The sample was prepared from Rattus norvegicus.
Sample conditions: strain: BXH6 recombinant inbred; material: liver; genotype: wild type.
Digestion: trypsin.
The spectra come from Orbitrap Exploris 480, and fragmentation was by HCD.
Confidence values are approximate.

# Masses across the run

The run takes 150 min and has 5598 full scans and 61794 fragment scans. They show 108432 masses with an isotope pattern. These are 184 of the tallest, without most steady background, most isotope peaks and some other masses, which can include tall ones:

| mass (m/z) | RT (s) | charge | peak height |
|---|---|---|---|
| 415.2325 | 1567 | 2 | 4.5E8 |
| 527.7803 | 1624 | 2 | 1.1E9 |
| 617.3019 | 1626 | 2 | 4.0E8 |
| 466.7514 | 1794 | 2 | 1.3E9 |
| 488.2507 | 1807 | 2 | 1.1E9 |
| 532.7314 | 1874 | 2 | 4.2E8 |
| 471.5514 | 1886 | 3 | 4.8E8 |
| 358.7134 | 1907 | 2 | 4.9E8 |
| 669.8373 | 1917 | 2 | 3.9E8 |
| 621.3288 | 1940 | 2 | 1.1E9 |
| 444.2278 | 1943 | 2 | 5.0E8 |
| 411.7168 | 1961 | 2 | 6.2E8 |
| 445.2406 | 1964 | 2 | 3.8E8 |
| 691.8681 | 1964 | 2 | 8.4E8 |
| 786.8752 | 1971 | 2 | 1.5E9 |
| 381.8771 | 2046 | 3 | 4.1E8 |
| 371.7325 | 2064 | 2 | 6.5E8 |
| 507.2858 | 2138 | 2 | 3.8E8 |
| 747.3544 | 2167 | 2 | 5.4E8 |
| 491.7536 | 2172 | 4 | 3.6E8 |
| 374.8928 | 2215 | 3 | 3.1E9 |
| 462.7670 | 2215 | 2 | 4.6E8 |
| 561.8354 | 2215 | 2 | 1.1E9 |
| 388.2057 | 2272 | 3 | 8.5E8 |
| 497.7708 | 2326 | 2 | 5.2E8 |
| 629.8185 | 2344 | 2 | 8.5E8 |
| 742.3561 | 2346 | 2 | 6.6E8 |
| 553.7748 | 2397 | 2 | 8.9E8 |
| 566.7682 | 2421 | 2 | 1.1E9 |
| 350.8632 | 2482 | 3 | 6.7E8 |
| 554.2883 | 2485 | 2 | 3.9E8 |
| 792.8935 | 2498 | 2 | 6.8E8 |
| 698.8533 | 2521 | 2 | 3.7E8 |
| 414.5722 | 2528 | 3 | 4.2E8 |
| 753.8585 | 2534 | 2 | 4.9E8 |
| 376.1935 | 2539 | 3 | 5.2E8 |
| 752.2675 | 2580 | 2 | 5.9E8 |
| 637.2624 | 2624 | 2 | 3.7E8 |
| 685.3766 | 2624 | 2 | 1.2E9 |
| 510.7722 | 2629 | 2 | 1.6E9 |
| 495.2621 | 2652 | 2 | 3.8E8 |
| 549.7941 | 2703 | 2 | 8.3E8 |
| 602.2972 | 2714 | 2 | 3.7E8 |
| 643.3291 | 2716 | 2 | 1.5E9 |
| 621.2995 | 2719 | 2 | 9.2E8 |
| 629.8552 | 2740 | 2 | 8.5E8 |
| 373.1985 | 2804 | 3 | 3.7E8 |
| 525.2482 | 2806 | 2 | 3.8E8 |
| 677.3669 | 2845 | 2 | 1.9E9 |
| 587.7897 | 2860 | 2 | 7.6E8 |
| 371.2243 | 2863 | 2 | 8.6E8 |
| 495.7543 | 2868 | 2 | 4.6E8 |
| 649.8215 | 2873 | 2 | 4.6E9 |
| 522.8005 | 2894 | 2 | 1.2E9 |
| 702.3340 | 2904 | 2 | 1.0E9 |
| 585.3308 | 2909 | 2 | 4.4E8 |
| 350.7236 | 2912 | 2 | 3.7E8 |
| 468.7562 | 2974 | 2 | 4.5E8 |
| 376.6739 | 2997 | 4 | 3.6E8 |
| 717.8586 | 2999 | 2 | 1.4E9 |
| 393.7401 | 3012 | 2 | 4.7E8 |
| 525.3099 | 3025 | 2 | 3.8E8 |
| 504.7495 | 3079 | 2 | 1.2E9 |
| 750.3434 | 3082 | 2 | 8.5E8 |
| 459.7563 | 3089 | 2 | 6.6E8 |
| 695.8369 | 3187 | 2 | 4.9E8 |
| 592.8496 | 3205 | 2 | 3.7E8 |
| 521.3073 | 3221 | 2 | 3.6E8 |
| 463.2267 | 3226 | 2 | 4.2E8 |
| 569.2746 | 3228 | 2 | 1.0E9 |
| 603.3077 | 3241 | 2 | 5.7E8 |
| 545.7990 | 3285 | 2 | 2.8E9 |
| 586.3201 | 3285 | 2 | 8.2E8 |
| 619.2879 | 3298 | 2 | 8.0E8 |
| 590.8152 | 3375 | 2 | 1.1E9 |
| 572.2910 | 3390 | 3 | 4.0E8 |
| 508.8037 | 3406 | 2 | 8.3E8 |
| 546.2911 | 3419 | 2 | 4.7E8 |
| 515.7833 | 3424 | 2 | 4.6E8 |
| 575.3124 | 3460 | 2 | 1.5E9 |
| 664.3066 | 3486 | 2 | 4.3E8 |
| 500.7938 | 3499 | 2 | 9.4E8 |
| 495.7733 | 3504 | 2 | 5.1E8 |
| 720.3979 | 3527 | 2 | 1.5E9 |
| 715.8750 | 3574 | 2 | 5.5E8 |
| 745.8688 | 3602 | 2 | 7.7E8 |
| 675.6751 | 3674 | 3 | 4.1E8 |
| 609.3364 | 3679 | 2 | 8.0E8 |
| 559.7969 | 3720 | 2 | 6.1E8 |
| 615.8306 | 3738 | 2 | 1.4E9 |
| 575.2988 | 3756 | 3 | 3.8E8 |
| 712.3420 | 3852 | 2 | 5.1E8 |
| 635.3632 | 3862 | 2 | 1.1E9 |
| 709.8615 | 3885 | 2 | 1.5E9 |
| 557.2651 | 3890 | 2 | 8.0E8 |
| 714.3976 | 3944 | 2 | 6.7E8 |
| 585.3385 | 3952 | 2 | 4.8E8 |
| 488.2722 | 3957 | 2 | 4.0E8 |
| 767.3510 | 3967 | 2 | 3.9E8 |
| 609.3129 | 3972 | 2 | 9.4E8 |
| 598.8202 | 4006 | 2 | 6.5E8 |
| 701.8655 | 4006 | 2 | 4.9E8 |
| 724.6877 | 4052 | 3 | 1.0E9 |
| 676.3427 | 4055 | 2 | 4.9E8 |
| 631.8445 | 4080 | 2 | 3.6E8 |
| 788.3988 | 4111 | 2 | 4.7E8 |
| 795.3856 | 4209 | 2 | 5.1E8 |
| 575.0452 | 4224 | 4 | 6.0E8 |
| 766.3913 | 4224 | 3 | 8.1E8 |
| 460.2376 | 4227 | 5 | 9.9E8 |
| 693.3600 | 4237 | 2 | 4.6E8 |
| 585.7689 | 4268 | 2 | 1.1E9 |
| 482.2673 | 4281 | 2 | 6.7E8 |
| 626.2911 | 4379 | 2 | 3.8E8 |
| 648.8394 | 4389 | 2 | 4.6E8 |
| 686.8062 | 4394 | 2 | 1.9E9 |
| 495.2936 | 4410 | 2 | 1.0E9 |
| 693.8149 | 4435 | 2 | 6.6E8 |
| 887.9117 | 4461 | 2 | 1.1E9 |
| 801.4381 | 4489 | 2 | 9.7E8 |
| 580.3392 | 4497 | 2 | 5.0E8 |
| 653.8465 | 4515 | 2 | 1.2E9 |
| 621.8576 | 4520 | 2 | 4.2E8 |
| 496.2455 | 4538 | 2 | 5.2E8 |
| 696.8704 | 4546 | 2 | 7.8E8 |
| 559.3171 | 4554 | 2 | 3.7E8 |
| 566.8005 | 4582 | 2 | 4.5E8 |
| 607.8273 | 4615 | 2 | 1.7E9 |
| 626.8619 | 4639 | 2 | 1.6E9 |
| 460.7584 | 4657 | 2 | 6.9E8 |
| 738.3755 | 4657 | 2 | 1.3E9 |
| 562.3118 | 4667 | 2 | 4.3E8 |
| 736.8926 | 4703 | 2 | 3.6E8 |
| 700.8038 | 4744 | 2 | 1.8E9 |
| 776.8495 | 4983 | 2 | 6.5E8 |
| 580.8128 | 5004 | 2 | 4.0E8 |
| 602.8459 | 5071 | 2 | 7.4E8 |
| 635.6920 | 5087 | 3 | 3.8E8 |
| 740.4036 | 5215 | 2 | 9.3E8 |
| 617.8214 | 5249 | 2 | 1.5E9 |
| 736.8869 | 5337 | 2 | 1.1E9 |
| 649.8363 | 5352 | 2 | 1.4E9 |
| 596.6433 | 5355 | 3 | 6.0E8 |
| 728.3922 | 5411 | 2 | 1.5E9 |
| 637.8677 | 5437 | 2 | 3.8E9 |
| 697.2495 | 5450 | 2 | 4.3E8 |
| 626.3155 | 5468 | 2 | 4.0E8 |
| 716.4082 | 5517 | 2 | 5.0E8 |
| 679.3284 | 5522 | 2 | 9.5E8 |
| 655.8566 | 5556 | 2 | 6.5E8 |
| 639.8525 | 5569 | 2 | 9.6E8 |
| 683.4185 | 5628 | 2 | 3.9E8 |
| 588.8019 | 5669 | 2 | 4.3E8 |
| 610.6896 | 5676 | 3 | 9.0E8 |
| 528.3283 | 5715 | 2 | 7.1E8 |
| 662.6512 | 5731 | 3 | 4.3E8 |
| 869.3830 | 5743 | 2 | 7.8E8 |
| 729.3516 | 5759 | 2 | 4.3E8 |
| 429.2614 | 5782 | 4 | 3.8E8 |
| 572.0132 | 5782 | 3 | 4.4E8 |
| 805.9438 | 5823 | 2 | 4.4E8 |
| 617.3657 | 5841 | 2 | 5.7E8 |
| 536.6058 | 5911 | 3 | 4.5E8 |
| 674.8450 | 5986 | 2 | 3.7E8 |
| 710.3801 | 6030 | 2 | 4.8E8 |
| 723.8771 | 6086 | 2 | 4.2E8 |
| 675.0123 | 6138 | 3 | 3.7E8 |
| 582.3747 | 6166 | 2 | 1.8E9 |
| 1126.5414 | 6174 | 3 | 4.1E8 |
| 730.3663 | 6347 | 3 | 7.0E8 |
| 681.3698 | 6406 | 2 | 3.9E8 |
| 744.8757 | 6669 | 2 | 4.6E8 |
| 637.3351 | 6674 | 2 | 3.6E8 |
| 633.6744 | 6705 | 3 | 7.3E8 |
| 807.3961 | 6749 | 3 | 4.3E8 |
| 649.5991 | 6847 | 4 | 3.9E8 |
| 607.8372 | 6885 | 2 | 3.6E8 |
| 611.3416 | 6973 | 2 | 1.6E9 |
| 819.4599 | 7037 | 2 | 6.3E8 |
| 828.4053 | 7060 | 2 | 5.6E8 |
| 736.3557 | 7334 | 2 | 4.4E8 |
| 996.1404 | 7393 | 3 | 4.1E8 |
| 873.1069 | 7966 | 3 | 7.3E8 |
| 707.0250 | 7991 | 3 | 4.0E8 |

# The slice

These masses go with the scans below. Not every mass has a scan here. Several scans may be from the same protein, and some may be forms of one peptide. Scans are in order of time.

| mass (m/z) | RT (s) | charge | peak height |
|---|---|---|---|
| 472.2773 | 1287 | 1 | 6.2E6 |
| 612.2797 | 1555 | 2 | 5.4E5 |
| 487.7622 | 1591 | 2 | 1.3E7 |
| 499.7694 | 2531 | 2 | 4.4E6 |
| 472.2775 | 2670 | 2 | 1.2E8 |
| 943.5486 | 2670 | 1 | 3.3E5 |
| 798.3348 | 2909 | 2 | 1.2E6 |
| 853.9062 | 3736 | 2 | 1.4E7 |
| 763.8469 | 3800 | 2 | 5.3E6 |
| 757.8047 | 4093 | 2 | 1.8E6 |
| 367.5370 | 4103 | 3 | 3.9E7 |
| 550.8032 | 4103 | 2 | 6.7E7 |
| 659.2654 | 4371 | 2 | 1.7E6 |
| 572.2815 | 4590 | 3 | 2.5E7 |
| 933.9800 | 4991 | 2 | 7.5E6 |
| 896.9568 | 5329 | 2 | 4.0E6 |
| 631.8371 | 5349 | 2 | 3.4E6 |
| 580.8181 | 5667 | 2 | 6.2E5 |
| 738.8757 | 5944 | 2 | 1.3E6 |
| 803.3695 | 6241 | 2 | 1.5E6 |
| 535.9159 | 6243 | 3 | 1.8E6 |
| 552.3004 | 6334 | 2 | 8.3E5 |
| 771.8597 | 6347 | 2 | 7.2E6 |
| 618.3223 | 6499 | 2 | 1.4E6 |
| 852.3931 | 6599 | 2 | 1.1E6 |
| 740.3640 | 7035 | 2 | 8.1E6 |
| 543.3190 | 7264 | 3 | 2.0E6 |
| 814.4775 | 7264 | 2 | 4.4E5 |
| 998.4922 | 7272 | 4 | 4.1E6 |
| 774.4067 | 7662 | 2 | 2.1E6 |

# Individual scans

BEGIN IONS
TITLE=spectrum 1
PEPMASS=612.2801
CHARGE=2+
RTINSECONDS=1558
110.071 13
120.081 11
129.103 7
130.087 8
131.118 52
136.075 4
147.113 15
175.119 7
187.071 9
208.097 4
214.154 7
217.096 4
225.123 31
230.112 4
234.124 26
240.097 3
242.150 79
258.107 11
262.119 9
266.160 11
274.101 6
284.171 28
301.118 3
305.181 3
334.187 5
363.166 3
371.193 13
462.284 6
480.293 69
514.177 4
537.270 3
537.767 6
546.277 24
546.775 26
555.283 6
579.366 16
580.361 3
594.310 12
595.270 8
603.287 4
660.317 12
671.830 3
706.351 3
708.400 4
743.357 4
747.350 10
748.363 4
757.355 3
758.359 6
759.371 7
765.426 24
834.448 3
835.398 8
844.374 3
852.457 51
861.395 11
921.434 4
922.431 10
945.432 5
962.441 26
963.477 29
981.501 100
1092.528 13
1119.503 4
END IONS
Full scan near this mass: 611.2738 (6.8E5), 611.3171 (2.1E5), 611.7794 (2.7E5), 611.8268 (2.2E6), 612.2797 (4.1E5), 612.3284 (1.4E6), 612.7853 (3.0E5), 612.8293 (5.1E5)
Leading candidate: NFTNSPEESAK
Match confidence: 99%
Other candidates: n/a
Fragment annotation: imm. F at 120.081, y1-H2O at 129.103, y1-NH3 at 130.087, y1 at 147.113, a2 at 234.124, b2 at 262.119, y3 at 305.181, b3 at 363.166, y6 at 660.317, y7 at 747.350, y8-NH3 at 844.374, y8 at 861.395, y9 at 962.441
Likely co-fragmented peptide: LQESGEVPVHK/2 at m/z 611.83, with b2 at 242.150, y2 at 284.171, b3 at 371.193, y4 at 480.293, y6 at 708.400, b7 at 743.357, y7 at 765.426, y8 at 852.457, y9 at 981.501

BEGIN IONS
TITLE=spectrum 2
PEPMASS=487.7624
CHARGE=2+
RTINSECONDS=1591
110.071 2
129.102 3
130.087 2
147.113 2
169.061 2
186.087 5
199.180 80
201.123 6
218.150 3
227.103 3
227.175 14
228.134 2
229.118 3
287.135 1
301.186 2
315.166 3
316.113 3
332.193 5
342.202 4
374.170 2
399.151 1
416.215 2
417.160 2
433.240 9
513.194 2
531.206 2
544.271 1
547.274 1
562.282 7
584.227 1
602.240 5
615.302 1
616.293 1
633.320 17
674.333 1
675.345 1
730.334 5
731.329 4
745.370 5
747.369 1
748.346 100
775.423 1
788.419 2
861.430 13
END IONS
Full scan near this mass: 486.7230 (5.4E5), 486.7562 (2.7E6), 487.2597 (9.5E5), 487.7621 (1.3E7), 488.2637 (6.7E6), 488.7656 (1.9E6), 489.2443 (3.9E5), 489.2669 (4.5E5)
Leading candidate: LIDAETNAK
Match confidence: 99%
Other candidates: n/a
Fragment annotation: y1-H2O at 129.102, y1-NH3 at 130.087, y1 at 147.113, internal NA at 186.087, a2 at 199.180, y2-NH3 at 201.123, y2 at 218.150, b2 at 227.175, internal ID at 229.118, internal TNA at 287.135, y3-NH3 at 315.166, internal DAE at 316.113, y3 at 332.193, b3 at 342.202, y4-NH3 at 416.215, internal DAET at 417.160, y4 at 433.240, y5-H2O at 544.271, y5 at 562.282, y6-NH3 at 616.293, y6 at 633.320, y7-H2O at 730.334, y7 at 748.346, y8 at 861.430

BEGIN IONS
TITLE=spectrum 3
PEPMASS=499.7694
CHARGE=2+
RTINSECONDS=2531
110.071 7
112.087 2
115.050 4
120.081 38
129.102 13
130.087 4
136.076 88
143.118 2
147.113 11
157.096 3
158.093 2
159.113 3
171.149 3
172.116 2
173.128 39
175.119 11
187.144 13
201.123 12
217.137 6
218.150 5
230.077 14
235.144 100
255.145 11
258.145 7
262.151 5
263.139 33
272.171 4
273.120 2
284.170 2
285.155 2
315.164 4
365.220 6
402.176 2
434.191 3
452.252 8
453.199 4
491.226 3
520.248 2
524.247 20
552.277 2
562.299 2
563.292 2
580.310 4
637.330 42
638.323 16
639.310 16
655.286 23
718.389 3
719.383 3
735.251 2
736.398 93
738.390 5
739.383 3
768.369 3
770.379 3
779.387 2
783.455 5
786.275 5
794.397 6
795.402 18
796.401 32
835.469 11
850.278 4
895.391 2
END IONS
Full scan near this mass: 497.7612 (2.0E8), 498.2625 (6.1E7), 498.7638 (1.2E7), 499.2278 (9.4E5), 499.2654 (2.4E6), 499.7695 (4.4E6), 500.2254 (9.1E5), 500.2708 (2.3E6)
Leading candidate: YVVGQSFAK
Match confidence: 99%
Other candidates: n/a
Fragment annotation: imm. F at 120.081, y1-H2O at 129.102, y1-NH3 at 130.087, imm. Y at 136.076, y1 at 147.113, internal VG at 157.096, y2-NH3 at 201.123, y2 at 218.150, a2 at 235.144, b2 at 263.139, internal GQS at 273.120, internal VGQ at 285.155, y3 at 365.220, y4 at 452.252, y5-H2O at 562.299, y5 at 580.310, y6 at 637.330, y7-H2O at 718.389, y7 at 736.398, y8 at 835.469

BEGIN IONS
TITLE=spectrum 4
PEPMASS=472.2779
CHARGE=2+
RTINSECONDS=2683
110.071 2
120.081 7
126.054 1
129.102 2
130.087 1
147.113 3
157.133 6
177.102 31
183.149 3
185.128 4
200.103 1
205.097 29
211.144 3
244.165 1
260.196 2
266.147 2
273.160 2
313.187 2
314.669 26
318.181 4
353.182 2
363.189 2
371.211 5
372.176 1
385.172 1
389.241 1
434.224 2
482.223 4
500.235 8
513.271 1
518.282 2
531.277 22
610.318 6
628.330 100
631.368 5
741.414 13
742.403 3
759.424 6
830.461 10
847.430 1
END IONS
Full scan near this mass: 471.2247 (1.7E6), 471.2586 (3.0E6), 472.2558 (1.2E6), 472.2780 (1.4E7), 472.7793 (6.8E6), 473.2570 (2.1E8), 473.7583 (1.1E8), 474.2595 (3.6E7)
Leading candidate: IAQLEEIK
Match confidence: 99%
Other candidates: n/a
Fragment annotation: y1-H2O at 129.102, y1-NH3 at 130.087, y1 at 147.113, a2 at 157.133, b2 at 185.128, y2 at 260.196, b3 at 313.187, y6-H2O++ at 371.211, y3 at 389.241, y4 at 518.282, y5 at 631.368, y6-H2O at 741.414, y6-NH3 at 742.403, y6 at 759.424, y7 at 830.461
Likely co-fragmented peptide: GFLPPASEK/2 at m/z 473.26, with b2 at 205.097, b3 at 318.181, y3 at 363.189, y4 at 434.224, y5 at 531.277, y6 at 628.330

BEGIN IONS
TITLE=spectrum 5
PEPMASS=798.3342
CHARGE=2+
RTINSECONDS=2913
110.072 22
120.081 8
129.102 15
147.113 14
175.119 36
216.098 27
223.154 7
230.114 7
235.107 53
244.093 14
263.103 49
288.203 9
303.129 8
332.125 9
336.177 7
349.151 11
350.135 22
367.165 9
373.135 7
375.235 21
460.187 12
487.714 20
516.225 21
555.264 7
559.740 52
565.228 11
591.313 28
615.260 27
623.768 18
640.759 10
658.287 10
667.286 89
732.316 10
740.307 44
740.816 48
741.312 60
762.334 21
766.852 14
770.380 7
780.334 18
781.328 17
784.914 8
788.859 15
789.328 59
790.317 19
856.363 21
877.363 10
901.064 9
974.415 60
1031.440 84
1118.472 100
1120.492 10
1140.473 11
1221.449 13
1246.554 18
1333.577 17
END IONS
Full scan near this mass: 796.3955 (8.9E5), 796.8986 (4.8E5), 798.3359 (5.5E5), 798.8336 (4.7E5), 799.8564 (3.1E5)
Leading candidate: DFSQSGPHC[+45.9877]SESIR
Match confidence: 99%
Other candidates: n/a
Fragment annotation: imm. H at 110.072, imm. F at 120.081, y1 at 175.119, internal SQ at 216.098, a2 at 235.107, b2 at 263.103, y2 at 288.203, internal SQS at 303.129, b3-H2O at 332.125, b3 at 350.135, y3 at 375.235, b4-H2O at 460.187, y8++ at 487.714, y9++ at 516.225, y10++ at 559.740, b5 at 565.228, y5 at 591.313, y11-NH3++ at 615.260, y11++ at 623.768, y12-H2O++ at 658.287, y12++ at 667.286, y13-NH3++ at 732.316, y6 at 740.307, y13++ at 740.816, y13++ isotope at 741.312, precursor-H2O++ at 789.328, b8 at 856.363, y7 at 877.363, y8 at 974.415, y9 at 1031.440, y10 at 1118.472, y12 at 1333.577

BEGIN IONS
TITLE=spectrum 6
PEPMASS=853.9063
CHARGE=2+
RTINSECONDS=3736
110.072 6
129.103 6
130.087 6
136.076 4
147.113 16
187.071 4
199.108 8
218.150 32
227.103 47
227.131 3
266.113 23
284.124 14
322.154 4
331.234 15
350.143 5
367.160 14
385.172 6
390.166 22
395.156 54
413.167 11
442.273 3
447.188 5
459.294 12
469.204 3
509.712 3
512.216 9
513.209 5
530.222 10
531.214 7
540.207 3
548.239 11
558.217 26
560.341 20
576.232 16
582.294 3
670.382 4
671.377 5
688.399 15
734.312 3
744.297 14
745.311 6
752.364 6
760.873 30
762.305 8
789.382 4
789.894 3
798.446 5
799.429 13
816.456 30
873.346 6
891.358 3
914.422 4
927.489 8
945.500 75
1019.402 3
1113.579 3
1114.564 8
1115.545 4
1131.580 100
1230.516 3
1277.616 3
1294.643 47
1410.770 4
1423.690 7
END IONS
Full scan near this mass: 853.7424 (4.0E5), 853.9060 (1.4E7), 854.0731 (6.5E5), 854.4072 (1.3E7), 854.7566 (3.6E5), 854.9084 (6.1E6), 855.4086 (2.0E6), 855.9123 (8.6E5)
Leading candidate: EGPEYWEQQTQIAK
Match confidence: 99%
Other candidates: n/a
Fragment annotation: y1-H2O at 129.103, y1-NH3 at 130.087, imm. Y at 136.076, y1 at 147.113, b2 at 187.071, internal PE-CO at 199.108, y2 at 218.150, internal PE at 227.103, b3-H2O at 266.113, b3 at 284.124, y3 at 331.234, a4 at 385.172, internal PEY at 390.166, b4-H2O at 395.156, b4 at 413.167, internal GPEY at 447.188, y4 at 459.294, a5 at 548.239, b5-H2O at 558.217, y5 at 560.341, b5 at 576.232, y6-NH3 at 671.377, y6 at 688.399, a6 at 734.312, b6-H2O at 744.297, y12-NH3++ at 752.364, y12++ at 760.873, b6 at 762.305, y13++ at 789.382, y7-H2O at 798.446, y7-NH3 at 799.429, y7 at 816.456, b7-H2O at 873.346, b7 at 891.358, y8-H2O at 927.489, y8 at 945.500, b8 at 1019.402, y9-H2O at 1113.579, y9 at 1131.580, b10-H2O at 1230.516, y10-NH3 at 1277.616, y10 at 1294.643, y11 at 1423.690

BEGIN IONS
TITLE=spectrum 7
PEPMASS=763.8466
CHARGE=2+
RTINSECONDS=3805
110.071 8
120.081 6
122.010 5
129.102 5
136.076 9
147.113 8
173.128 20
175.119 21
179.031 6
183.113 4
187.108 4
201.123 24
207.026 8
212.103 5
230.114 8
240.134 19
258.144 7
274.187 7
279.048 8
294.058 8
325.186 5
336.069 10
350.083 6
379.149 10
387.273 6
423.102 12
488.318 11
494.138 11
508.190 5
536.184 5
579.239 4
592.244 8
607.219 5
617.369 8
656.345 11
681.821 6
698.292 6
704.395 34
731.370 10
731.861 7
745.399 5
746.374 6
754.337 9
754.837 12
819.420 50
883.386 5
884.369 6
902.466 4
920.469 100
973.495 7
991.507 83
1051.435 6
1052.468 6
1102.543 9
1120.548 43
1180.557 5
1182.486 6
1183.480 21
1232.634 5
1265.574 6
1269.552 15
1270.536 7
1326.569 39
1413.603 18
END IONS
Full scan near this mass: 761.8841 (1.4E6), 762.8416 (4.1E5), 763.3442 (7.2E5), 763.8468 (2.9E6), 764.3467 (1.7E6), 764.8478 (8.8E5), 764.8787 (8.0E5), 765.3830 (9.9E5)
Leading candidate: LSGC[+45.9877]EATDSETLVR
Match confidence: 99%
Other candidates: n/a
Fragment annotation: a2 at 173.128, y1 at 175.119, internal GC[+45.9877]-CO at 179.031, b2-H2O at 183.113, b2 at 201.123, internal GC[+45.9877] at 207.026, b3-H2O at 240.134, b3 at 258.144, y2 at 274.187, internal C[+45.9877]E at 279.048, internal SGC[+45.9877] at 294.058, internal GC[+45.9877]E at 336.069, internal C[+45.9877]EA at 350.083, y3 at 387.273, internal SGC[+45.9877]E at 423.102, y4 at 488.318, a5 at 508.190, b5 at 536.184, b6 at 607.219, y5 at 617.369, y13-H2O++ at 698.292, y6 at 704.395, precursor-H2O++ at 754.837, y7 at 819.420, y8-H2O at 902.466, y8 at 920.469, y9-H2O at 973.495, y9 at 991.507, y10-H2O at 1102.543, y10 at 1120.548, y11 at 1269.552, y12 at 1326.569, y13 at 1413.603

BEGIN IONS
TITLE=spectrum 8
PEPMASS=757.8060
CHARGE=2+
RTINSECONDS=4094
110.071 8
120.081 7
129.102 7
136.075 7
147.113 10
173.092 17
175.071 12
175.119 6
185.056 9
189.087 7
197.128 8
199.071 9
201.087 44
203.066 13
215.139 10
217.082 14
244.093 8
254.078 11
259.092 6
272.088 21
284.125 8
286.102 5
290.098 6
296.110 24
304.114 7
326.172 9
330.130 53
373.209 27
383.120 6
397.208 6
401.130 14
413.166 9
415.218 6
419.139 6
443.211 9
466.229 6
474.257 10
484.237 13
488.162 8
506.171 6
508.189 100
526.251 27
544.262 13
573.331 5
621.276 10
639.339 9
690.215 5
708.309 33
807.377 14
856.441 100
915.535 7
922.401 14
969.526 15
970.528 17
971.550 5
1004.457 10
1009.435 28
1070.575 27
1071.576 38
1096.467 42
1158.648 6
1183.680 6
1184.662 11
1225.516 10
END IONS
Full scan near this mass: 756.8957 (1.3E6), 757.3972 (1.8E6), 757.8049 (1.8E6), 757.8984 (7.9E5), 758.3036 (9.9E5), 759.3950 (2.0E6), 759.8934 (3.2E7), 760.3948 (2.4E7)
Leading candidate: DSSESSDVSLPDC[+45.9877]K
Match confidence: 99%
Other candidates: n/a
Fragment annotation: y1-H2O at 129.102, y1 at 147.113, a2 at 175.071, b2-H2O at 185.056, b2 at 203.066, b3-H2O at 272.088, internal SSE-H2O at 286.102, b3 at 290.098, y2 at 296.110, internal SSE at 304.114, internal LPD at 326.172, b4-H2O at 401.130, internal DVSL at 415.218, b4 at 419.139, b5-H2O at 488.162, b5 at 506.171, y4 at 508.189, y5 at 621.276, b7-H2O at 690.215, y6 at 708.309, y7 at 807.377, y8 at 922.401, y9 at 1009.435, y10 at 1096.467, y11 at 1225.516

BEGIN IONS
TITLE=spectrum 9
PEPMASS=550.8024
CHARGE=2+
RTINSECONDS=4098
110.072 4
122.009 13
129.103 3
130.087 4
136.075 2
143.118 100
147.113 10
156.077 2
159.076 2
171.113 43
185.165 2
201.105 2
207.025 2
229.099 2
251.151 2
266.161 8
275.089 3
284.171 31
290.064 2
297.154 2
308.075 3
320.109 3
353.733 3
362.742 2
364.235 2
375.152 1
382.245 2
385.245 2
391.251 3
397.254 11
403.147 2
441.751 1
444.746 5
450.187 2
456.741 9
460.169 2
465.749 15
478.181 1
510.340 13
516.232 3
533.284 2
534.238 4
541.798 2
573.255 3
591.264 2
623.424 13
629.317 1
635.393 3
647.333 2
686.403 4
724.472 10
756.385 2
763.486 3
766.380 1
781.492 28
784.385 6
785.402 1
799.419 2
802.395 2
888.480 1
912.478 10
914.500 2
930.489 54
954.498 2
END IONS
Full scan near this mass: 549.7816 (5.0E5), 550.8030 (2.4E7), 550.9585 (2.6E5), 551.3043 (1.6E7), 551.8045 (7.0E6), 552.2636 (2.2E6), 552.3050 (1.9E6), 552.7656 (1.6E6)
Leading candidate: GLC[+45.9877]GTILIHK
Match confidence: 99%
Other candidates: n/a
Fragment annotation: imm. H at 110.072, y1-H2O at 129.103, y1-NH3 at 130.087, a2 at 143.118, y1 at 147.113, internal GT at 159.076, b2 at 171.113, internal C[+45.9877]G at 207.025, internal IH at 251.151, y2-H2O at 266.161, y2 at 284.171, internal C[+45.9877]GT-H2O at 290.064, internal C[+45.9877]GT at 308.075, b3 at 320.109, y6-H2O++ at 353.733, y6++ at 362.742, internal LIH at 364.235, y7-H2O++ at 382.245, internal GTIL at 385.245, y7++ at 391.251, y3 at 397.254, a5 at 450.187, y8-H2O++ at 456.741, b5-H2O at 460.169, y8++ at 465.749, b5 at 478.181, y4 at 510.340, precursor-H2O++ at 541.798, b6-H2O at 573.255, b6 at 591.264, y5 at 623.424, y6 at 724.472, y7-H2O at 763.486, y7 at 781.492, b8-H2O at 799.419, y8-H2O at 912.478, y8 at 930.489, b9 at 954.498

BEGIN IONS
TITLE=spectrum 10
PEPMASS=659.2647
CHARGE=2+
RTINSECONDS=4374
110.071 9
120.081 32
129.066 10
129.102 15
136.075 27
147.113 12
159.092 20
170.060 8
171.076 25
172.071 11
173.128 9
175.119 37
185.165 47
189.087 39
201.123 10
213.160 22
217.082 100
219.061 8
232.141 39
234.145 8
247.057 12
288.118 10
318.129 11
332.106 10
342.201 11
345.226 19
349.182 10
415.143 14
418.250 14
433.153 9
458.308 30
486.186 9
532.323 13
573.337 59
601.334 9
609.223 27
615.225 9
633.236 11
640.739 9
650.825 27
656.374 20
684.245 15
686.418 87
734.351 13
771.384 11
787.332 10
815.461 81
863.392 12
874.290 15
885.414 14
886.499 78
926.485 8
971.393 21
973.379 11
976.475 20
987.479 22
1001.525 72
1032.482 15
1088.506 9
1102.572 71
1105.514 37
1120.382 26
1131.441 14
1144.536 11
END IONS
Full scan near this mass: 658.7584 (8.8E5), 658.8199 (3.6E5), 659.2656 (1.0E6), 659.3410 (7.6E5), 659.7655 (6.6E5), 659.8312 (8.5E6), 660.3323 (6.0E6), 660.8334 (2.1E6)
Leading candidate: WGTVC[+45.9877]DDNFSK
Match confidence: 90%
Other candidates: n/a
Fragment annotation: imm. F at 120.081, y1-H2O at 129.102, y1 at 147.113, imm. W at 159.092, y2 at 234.145, y8 at 973.379, y10 at 1131.441
Likely co-fragmented peptide: TDTDAELDLIGR/2 at m/z 659.83, with y1 at 175.119, b2 at 217.082, y2 at 232.141, b3 at 318.129, y3 at 345.226, b4 at 433.153, y4 at 458.308, y5 at 573.337, b6 at 633.236, y6 at 686.418, y7 at 815.461, y8 at 886.499, y9 at 1001.525, y10 at 1102.572, b11 at 1144.536

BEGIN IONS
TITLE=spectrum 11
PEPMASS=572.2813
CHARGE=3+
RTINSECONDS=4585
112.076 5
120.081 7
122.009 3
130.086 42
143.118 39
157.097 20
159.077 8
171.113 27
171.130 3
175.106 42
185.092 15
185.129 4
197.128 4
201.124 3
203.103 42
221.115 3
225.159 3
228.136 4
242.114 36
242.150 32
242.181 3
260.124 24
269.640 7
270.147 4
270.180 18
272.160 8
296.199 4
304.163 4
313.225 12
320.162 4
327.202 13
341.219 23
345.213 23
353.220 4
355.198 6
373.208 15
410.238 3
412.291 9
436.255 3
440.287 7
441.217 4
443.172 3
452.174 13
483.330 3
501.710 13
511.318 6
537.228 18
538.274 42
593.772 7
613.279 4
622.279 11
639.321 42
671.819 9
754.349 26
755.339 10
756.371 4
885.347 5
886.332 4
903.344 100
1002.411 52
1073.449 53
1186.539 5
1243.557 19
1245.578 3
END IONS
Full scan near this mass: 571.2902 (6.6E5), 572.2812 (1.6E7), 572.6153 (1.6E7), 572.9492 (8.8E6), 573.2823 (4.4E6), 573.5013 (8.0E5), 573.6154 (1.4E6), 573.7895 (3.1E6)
Leading candidate: TTGLVGLAVC[+45.9877]DTPHER
Match confidence: 99%
Other candidates: n/a
Fragment annotation: internal GL-CO at 143.118, internal VG at 157.097, internal TG at 159.077, internal GL at 171.113, a2 at 175.106, b2-H2O at 185.092, internal LA at 185.129, b2 at 203.103, y3++ at 221.115, b3-H2O at 242.114, internal GLA at 242.150, b3 at 260.124, y4++ at 269.640, internal GLV at 270.180, internal TGL at 272.160, y2 at 304.163, y5++ at 320.162, internal GLVG at 327.202, internal VGLA at 341.219, a4 at 345.213, b4-H2O at 355.198, b4 at 373.208, y3 at 441.217, y7-H2O++ at 443.172, y7++ at 452.174, y8++ at 501.710, y9++ at 537.228, y4 at 538.274, y10++ at 593.772, y11-H2O++ at 613.279, y11++ at 622.279, y5 at 639.321, y12++ at 671.819, y6 at 754.349, y7 at 903.344, y8 at 1002.411, y9 at 1073.449, y10 at 1186.539, y11 at 1243.557

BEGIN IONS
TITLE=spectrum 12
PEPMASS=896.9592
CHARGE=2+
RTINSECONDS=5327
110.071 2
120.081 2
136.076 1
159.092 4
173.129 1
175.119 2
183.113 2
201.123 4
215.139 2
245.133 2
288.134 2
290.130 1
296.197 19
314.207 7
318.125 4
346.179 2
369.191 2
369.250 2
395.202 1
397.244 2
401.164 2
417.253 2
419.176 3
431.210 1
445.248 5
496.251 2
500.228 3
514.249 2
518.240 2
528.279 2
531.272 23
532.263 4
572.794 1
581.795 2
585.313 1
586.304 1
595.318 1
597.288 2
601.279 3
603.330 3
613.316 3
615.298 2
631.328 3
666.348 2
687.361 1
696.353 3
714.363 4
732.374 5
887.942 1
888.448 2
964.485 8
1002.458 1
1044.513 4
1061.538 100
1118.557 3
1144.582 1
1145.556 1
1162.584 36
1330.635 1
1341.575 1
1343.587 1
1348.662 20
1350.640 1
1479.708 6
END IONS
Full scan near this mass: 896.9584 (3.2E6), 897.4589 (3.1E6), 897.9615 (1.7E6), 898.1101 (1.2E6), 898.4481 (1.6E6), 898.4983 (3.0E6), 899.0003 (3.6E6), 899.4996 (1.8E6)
Leading candidate: VTIMWTPPNSAVTGYR
Match confidence: 99%
Other candidates: n/a
Fragment annotation: imm. Y at 136.076, imm. W at 159.092, a2 at 173.129, y1 at 175.119, b2-H2O at 183.113, b2 at 201.123, internal TI at 215.139, internal IM at 245.133, internal WT at 288.134, internal MW-CO at 290.130, b3-H2O at 296.197, b3 at 314.207, internal MW at 318.125, internal TIM at 346.179, y3 at 395.202, internal MWT-H2O at 401.164, a4 at 417.253, internal MWT at 419.176, internal IMW at 431.210, b4 at 445.248, y4 at 496.251, y10++ at 531.272, y11-H2O++ at 572.794, y11++ at 581.795, y5 at 595.318, a5 at 603.330, b5-H2O at 613.316, b5 at 631.328, b6-H2O at 714.363, b6 at 732.374, precursor-H2O++ at 887.942, precursor-NH3++ at 888.448, y9 at 964.485, y10-NH3 at 1044.513, y10 at 1061.538, y11-H2O at 1144.582, y11-NH3 at 1145.556, y11 at 1162.584, y12 at 1348.662, y13 at 1479.708

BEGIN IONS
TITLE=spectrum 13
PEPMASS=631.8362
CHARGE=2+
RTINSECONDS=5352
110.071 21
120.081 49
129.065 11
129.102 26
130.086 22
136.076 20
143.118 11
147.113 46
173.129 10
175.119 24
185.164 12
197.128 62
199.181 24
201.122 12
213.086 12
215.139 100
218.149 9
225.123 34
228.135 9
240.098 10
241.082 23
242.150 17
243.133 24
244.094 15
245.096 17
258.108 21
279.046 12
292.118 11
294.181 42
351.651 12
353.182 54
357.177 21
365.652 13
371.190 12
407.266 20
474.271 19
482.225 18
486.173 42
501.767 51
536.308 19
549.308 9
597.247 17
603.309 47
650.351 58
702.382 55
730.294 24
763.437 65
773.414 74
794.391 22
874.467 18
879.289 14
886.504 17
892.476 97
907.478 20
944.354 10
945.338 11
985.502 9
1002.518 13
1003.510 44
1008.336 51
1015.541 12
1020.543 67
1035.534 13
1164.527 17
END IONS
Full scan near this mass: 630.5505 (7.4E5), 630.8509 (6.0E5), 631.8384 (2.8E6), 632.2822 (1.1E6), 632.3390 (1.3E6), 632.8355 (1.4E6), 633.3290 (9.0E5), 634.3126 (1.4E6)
Leading candidate: ELQELNELFK
Match confidence: 99%
Other candidates: n/a
Fragment annotation: imm. F at 120.081, y1-H2O at 129.102, y1-NH3 at 130.086, y1 at 147.113, a2 at 215.139, b2-H2O at 225.123, internal LN at 228.135, internal QE-H2O at 240.098, internal LQ at 242.150, b2 at 243.133, internal NE at 244.094, internal QE at 258.108, y2 at 294.181, b3-H2O at 353.182, internal ELN at 357.177, b3 at 371.190, y3 at 407.266, b4-H2O at 482.225, y8-H2O++ at 501.767, y4 at 536.308, y5 at 650.351, y6 at 763.437, y7-H2O at 874.467, y7 at 892.476, y8-H2O at 1002.518, y8-NH3 at 1003.510, y8 at 1020.543

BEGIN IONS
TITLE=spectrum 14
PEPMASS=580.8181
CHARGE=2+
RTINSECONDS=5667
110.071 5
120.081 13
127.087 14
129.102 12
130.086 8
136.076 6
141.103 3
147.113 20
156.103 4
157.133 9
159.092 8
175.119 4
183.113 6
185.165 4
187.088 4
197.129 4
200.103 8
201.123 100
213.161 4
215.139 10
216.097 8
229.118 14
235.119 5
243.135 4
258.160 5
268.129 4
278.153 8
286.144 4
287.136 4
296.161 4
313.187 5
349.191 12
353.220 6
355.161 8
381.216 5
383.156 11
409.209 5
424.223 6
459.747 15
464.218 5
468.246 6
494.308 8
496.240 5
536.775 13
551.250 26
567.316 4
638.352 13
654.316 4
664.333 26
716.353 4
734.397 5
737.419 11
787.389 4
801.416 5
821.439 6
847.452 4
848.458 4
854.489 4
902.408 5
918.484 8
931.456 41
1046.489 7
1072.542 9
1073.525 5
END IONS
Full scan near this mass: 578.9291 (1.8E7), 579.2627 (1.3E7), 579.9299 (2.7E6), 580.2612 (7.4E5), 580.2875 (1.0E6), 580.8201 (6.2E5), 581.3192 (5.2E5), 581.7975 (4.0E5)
Leading candidate: [-17.0265]-QLAQVATFATK
Match confidence: 99%
Other candidates: n/a
Fragment annotation: imm. F at 120.081, y1-H2O at 129.102, y1-NH3 at 130.086, y1 at 147.113, a2 at 197.129, b3-H2O at 278.153, b3 at 296.161, b4 at 424.223, y5 at 567.316, y6 at 638.352, y7 at 737.419, y8-NH3 at 848.458

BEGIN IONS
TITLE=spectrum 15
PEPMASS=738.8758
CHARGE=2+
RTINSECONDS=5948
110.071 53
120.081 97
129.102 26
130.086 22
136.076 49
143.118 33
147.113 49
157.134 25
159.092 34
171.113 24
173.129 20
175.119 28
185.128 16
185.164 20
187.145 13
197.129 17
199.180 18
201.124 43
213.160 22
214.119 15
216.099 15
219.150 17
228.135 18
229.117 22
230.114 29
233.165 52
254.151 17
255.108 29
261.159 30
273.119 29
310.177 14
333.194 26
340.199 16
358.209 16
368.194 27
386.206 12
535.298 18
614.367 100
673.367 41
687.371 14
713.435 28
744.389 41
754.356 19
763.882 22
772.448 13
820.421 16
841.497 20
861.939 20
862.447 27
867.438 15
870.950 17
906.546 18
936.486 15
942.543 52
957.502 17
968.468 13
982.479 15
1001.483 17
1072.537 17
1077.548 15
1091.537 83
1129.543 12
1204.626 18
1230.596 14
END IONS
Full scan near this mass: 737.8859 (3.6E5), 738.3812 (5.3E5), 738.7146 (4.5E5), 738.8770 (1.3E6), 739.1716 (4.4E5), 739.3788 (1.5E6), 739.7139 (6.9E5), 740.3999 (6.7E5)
Leading candidate: GGGTLC[+45.9877]TQVPALWK
Match confidence: 99%
Other candidates: n/a
Fragment annotation: y1-H2O at 129.102, y1-NH3 at 130.086, y1 at 147.113, imm. W at 159.092, internal GGT at 216.099, b4-H2O at 255.108, b4 at 273.119, y2 at 333.194, a5 at 358.209, b5-H2O at 368.194, b5 at 386.206, y5 at 614.367, y6 at 713.435, y7 at 841.497, y8 at 942.543, y9 at 1091.537, y10 at 1204.626

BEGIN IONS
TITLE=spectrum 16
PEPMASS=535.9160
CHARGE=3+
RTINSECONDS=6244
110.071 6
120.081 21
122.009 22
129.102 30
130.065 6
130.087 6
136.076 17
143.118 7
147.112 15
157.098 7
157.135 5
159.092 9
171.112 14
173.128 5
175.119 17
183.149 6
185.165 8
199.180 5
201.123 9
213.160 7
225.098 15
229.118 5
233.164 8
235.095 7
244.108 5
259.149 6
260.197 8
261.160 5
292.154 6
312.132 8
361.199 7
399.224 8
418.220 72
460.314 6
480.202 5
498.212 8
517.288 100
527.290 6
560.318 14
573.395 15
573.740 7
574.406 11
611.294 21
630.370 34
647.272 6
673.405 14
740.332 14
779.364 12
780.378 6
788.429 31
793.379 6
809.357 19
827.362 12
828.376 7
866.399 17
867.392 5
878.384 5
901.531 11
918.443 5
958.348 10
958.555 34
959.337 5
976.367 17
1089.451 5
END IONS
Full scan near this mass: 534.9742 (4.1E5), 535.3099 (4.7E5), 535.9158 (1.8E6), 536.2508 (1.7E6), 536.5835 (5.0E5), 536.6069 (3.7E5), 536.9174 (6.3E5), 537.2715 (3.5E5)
Leading candidate: SHSWLESC[+45.9877]IVGWR
Match confidence: 99%
Other candidates: n/a
Fragment annotation: imm. H at 110.071, internal VG-CO at 129.102, internal VG at 157.098, imm. W at 159.092, y1 at 175.119, internal IV-CO at 185.165, internal IV at 213.160, b2 at 225.098, internal GW at 244.108, y4++ at 259.149, b3 at 312.132, y2 at 361.199, y3 at 418.220, b4-H2O at 480.202, b4 at 498.212, y4 at 517.288, b5 at 611.294, y5 at 630.370, b6 at 740.332, y6 at 779.364, b7-H2O at 809.357, b7 at 827.362, y7 at 866.399, b8-H2O at 958.348, b8 at 976.367, b9 at 1089.451

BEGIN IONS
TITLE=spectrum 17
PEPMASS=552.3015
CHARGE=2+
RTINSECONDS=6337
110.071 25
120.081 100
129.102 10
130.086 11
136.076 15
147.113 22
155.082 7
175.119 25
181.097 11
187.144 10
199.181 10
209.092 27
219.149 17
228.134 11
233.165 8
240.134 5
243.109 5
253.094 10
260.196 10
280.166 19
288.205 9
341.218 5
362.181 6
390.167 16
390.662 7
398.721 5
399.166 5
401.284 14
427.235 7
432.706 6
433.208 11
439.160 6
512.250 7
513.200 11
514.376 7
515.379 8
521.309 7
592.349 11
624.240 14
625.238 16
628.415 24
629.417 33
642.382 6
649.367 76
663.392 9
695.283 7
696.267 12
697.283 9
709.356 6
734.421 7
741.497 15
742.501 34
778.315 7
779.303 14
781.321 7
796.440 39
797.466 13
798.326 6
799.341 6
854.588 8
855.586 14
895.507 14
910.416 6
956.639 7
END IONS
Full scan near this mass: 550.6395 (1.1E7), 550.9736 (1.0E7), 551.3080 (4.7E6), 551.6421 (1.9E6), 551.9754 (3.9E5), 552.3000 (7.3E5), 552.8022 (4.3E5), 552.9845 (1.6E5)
Leading candidate: [-17.0265]-QPVFGANFIK
Match confidence: 99%
Other candidates: n/a
Fragment annotation: imm. F at 120.081, y1-H2O at 129.102, y1-NH3 at 130.086, y1 at 147.113, a2 at 181.097, b2 at 209.092, internal GAN at 243.109, y2 at 260.196, a3 at 280.166, y7++ at 398.721, b5 at 512.250, y4 at 521.309, y5 at 592.349, y6 at 649.367, y7 at 796.440, y8 at 895.507

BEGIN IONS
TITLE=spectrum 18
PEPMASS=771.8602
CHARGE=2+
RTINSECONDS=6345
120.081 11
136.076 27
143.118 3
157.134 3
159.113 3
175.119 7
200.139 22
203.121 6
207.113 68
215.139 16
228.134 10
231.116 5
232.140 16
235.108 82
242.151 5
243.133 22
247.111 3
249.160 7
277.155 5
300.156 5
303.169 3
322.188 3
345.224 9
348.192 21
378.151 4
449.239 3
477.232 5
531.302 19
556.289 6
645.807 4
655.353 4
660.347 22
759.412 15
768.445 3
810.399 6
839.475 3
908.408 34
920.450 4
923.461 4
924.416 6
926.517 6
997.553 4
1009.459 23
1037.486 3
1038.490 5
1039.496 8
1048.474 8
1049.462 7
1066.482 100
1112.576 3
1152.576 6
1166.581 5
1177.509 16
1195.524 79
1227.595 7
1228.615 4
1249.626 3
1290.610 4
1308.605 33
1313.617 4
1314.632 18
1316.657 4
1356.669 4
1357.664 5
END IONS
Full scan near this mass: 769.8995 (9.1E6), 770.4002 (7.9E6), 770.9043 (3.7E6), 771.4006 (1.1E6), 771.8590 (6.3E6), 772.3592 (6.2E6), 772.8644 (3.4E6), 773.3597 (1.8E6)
Leading candidate: AYLEGTC[+45.9877]VEWLGR
Match confidence: 99%
Other candidates: n/a
Fragment annotation: imm. Y at 136.076, y1 at 175.119, a2 at 207.113, internal LE-CO at 215.139, y2 at 232.140, b2 at 235.108, internal LE at 243.133, internal YL-CO at 249.160, internal YL at 277.155, internal LEG at 300.156, y3 at 345.224, b3 at 348.192, a4 at 449.239, b4 at 477.232, y4 at 531.302, y11-H2O++ at 645.807, y5 at 660.347, y6 at 759.412, y7 at 908.408, y8 at 1009.459, y9-H2O at 1048.474, y9-NH3 at 1049.462, y9 at 1066.482, y10-H2O at 1177.509, y10 at 1195.524, y11 at 1308.605

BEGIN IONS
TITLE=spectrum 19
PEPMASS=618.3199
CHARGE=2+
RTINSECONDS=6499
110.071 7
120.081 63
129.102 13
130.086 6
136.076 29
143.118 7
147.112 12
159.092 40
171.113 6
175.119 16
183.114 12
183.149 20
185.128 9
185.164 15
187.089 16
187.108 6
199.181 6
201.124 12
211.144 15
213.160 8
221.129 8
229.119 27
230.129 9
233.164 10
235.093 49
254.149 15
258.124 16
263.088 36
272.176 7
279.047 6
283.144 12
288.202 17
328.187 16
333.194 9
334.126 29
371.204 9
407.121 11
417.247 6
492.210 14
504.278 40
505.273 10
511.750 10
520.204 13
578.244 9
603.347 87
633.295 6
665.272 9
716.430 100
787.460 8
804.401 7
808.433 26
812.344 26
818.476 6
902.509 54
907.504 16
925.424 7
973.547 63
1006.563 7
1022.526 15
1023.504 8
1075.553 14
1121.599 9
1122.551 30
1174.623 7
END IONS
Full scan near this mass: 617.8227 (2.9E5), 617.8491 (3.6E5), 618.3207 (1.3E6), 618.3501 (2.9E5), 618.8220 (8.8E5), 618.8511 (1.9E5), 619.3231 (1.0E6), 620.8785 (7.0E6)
Leading candidate: LC[+45.9877]AWLVSELR
Match confidence: 99%
Other candidates: n/a
Fragment annotation: imm. W at 159.092, y1 at 175.119, internal LV-CO at 185.164, internal VS at 187.108, internal LV at 213.160, internal AW-CO at 230.129, a2 at 235.093, internal AW at 258.124, b2 at 263.088, y2 at 288.202, b3 at 334.126, internal C[+45.9877]AW at 407.121, y3 at 417.247, a4 at 492.210, y4 at 504.278, b4 at 520.204, y5 at 603.347, b5 at 633.295, y6 at 716.430, y7 at 902.509, y8 at 973.547, y9 at 1122.551
Likely co-fragmented peptide: IDVVGFSALWK/2 at m/z 617.85, with y1 at 147.112, b2 at 229.119, b3 at 328.187, y2 at 333.194, y7 at 808.433, y8 at 907.504, y10 at 1121.599

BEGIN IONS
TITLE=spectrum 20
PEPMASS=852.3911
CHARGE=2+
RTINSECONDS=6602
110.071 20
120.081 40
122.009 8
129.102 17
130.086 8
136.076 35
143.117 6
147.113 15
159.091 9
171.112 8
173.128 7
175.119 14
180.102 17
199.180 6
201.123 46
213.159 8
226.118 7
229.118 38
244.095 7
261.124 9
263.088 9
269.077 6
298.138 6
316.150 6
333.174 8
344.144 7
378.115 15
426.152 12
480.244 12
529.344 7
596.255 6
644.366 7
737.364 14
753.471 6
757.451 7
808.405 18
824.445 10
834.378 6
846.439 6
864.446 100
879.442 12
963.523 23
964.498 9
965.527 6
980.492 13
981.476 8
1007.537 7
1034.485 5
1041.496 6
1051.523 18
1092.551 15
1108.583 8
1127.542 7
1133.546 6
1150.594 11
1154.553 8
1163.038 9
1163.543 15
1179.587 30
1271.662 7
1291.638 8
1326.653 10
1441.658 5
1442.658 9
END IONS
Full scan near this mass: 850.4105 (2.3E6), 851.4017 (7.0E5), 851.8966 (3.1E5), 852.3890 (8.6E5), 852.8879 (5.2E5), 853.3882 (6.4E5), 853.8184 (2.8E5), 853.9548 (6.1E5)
Leading candidate: IDC[+45.9877]FSEVPTSVFGEK
Match confidence: 99%
Other candidates: n/a
Fragment annotation: imm. F at 120.081, y1-H2O at 129.102, y1-NH3 at 130.086, y1 at 147.113, a2 at 201.123, b2 at 229.118, y3-NH3 at 316.150, y3 at 333.174, b3 at 378.115, y4 at 480.244, y8-H2O at 846.439, y8 at 864.446, y9 at 963.523, y10 at 1092.551, y11 at 1179.587, y12 at 1326.653

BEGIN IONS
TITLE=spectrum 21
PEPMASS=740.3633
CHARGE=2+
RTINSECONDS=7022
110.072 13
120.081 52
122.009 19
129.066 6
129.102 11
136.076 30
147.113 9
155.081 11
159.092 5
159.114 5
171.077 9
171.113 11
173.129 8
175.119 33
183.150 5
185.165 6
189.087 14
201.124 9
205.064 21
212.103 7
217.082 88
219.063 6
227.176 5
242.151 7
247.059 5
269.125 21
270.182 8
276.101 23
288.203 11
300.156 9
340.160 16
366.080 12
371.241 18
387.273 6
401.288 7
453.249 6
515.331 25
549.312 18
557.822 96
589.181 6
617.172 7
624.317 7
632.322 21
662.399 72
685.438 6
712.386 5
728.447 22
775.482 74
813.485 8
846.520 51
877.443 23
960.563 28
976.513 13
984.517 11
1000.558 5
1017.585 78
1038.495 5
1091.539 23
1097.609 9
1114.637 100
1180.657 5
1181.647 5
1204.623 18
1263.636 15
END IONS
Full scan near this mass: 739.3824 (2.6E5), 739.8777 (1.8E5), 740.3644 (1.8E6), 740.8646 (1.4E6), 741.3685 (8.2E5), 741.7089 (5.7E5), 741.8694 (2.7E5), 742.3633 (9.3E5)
Leading candidate: TDC[+45.9877]PGNALFNLLR
Match confidence: 99%
Other candidates: n/a
Fragment annotation: imm. F at 120.081, internal PG at 155.081, y1 at 175.119, a2 at 189.087, b2 at 217.082, internal C[+45.9877]P-CO at 219.063, internal LL at 227.176, internal C[+45.9877]P at 247.059, internal PGN at 269.125, y2 at 288.203, internal PGNA at 340.160, b3 at 366.080, y3 at 401.288, internal PGNAL at 453.249, y4 at 515.331, y10-NH3++ at 549.312, y10++ at 557.822, b6-NH3 at 617.172, y11++ at 632.322, y5 at 662.399, y6 at 775.482, y7 at 846.520, y8 at 960.563, y9-NH3 at 1000.558, y9 at 1017.585, y10-NH3 at 1097.609, y10 at 1114.637, y11 at 1263.636

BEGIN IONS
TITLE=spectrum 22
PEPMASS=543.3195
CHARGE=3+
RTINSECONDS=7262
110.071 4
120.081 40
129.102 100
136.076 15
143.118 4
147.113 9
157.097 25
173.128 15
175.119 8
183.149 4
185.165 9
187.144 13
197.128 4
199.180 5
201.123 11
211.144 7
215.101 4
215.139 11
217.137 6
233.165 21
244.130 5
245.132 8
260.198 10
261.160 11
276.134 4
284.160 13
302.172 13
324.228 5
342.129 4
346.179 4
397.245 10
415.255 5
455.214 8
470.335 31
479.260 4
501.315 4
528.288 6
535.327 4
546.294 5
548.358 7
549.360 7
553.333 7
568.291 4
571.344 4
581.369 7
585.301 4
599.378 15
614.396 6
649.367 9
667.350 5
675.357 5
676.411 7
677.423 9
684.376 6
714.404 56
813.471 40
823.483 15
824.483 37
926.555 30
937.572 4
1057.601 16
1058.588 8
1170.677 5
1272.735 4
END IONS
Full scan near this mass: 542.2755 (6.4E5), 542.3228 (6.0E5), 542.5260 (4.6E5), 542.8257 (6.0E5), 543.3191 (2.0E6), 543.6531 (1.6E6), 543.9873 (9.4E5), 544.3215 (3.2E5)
Leading candidate: GVSLTLMLVDEPLLK
Match confidence: 99%
Other candidates: n/a
Fragment annotation: a2 at 129.102, y1 at 147.113, b2 at 157.097, internal SL-CO at 173.128, internal PL-CO at 183.149, y3++ at 187.144, internal LT-H2O at 197.128, internal SL at 201.123, internal PL at 211.144, internal VD at 215.101, internal LT at 215.139, internal LM-CO at 217.137, b3 at 244.130, internal LM at 245.132, y2 at 260.198, internal SLT-H2O at 284.160, internal SLT at 302.172, internal PLL at 324.228, internal DEP at 342.129, internal TLM at 346.179, internal SLTL at 415.255, internal DEPL at 455.214, y4 at 470.335, b6-H2O at 553.333, b6 at 571.344, y5-H2O at 581.369, y5 at 599.378, b7-H2O at 684.376, y6 at 714.404, y7 at 813.471, y8 at 926.555, y9 at 1057.601, y10 at 1170.677
Likely co-fragmented peptide: FLFQLFLR/2 at m/z 542.32, with y1 at 175.119, b2 at 261.160, y4 at 548.358, b5 at 649.367, y5 at 676.411, y6 at 823.483

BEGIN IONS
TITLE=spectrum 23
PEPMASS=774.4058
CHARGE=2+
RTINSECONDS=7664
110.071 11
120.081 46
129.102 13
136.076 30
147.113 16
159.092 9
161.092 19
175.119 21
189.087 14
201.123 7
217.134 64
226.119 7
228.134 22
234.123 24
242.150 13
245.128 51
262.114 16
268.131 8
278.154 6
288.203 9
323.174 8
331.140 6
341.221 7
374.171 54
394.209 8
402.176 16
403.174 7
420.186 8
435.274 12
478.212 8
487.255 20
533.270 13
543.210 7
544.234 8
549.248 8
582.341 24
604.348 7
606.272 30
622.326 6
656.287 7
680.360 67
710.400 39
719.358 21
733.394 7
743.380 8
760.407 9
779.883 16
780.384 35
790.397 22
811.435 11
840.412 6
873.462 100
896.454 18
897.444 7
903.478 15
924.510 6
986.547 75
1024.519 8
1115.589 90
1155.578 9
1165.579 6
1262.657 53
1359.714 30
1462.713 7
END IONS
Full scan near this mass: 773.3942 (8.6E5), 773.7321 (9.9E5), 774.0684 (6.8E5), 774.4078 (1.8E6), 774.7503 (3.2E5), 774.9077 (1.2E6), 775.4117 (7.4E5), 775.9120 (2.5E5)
Leading candidate: TSPFELYQFFIR
Match confidence: 90%
Other candidates: n/a
Fragment annotation: imm. F at 120.081, imm. Y at 136.076, a2 at 161.092, y1 at 175.119, b2 at 189.087, internal PF-CO at 217.134, internal PF at 245.128, b3-H2O at 268.131, y2 at 288.203, internal PFE at 374.171, y3 at 435.274, internal PFEL at 487.255, y4 at 582.341, y10++ at 680.360, y5 at 710.400, y6 at 873.462, y7 at 986.547, y8 at 1115.589, y9 at 1262.657, y10 at 1359.714
Likely co-fragmented peptide: NFSAIINPPQAC[+45.9877]ILAIGASEDK/3 at m/z 773.40, with y1 at 147.113, b4 at 420.186, y4 at 478.212, b5 at 533.270, y5 at 549.248, y6 at 606.272, y7 at 719.358, y8 at 790.397, y9 at 903.478

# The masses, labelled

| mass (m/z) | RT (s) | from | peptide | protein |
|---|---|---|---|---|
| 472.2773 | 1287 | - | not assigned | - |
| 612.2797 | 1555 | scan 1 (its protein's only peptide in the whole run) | NFTNSPEESAK | Impact (rests on one peptide) |
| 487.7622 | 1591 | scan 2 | LIDAETNAK | Tkfc |
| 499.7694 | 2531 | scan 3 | YVVGQSFAK | Clpx |
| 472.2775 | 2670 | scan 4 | IAQLEEIK | Atp5pb |
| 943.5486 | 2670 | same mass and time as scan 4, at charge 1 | IAQLEEIK | Atp5pb |
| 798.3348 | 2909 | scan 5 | DFSQSGPHC[+45.9877]SESIR | Prcp |
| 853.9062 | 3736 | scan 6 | EGPEYWEQQTQIAK | RT1-A1k |
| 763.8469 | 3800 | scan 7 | LSGC[+45.9877]EATDSETLVR | Ces2c |
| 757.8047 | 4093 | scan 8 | DSSESSDVSLPDC[+45.9877]K | RT1-A1k (or a close relative) |
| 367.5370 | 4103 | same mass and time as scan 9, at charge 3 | GLC[+45.9877]GTILIHK | Tkfc |
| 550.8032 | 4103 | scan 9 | GLC[+45.9877]GTILIHK | Tkfc |
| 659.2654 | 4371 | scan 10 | WGTVC[+45.9877]DDNFSK | Cd163 |
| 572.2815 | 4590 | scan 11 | TTGLVGLAVC[+45.9877]DTPHER | Ndufa5 |
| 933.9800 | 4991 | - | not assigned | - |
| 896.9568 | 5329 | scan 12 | VTIMWTPPNSAVTGYR | Fn1 |
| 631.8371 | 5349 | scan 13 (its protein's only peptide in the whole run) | ELQELNELFK | Zc3h15 (rests on one peptide) |
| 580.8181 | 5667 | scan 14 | [-17.0265]-QLAQVATFATK | Pglyrp2 |
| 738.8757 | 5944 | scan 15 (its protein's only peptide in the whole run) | GGGTLC[+45.9877]TQVPALWK | Dnase2 (rests on one peptide) |
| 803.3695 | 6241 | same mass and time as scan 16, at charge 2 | SHSWLESC[+45.9877]IVGWR | Gmppb |
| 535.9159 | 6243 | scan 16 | SHSWLESC[+45.9877]IVGWR | Gmppb |
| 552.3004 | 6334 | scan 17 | [-17.0265]-QPVFGANFIK | Wbp2 |
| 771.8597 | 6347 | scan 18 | AYLEGTC[+45.9877]VEWLGR | RT1-A1k |
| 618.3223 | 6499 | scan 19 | LC[+45.9877]AWLVSELR | Fam98a |
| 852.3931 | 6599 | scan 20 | IDC[+45.9877]FSEVPTSVFGEK | Nop56 |
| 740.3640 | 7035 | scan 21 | TDC[+45.9877]PGNALFNLLR | Pglyrp2 |
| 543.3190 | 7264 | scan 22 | GVSLTLMLVDEPLLK | Tkfc |
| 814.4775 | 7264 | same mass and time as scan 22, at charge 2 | GVSLTLMLVDEPLLK | Tkfc |
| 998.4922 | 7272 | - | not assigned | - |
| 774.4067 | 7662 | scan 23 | TSPFELYQFFIR | Yars2 |

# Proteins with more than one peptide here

- Scans 2, 9 and 22: 3 peptides of Triokinase/FMN cyclase (Tkfc, Q4KLZ6). These scans cover residues 153-162 and 311-334 of its 578 residues.
- Scans 6, 8 and 18: 3 peptides of A1k (RT1-A1k, Q9QYP9). These scans cover residues 55-68, 158-170 and 331-344 of its 345 residues. 1 of the peptides could also come from a close relative.
- Scans 14 and 21: 2 peptides of Peptidoglycan recognition protein 2 (Pglyrp2, M0R485). These scans cover residues 332-342 and 500-512 of its 522 residues.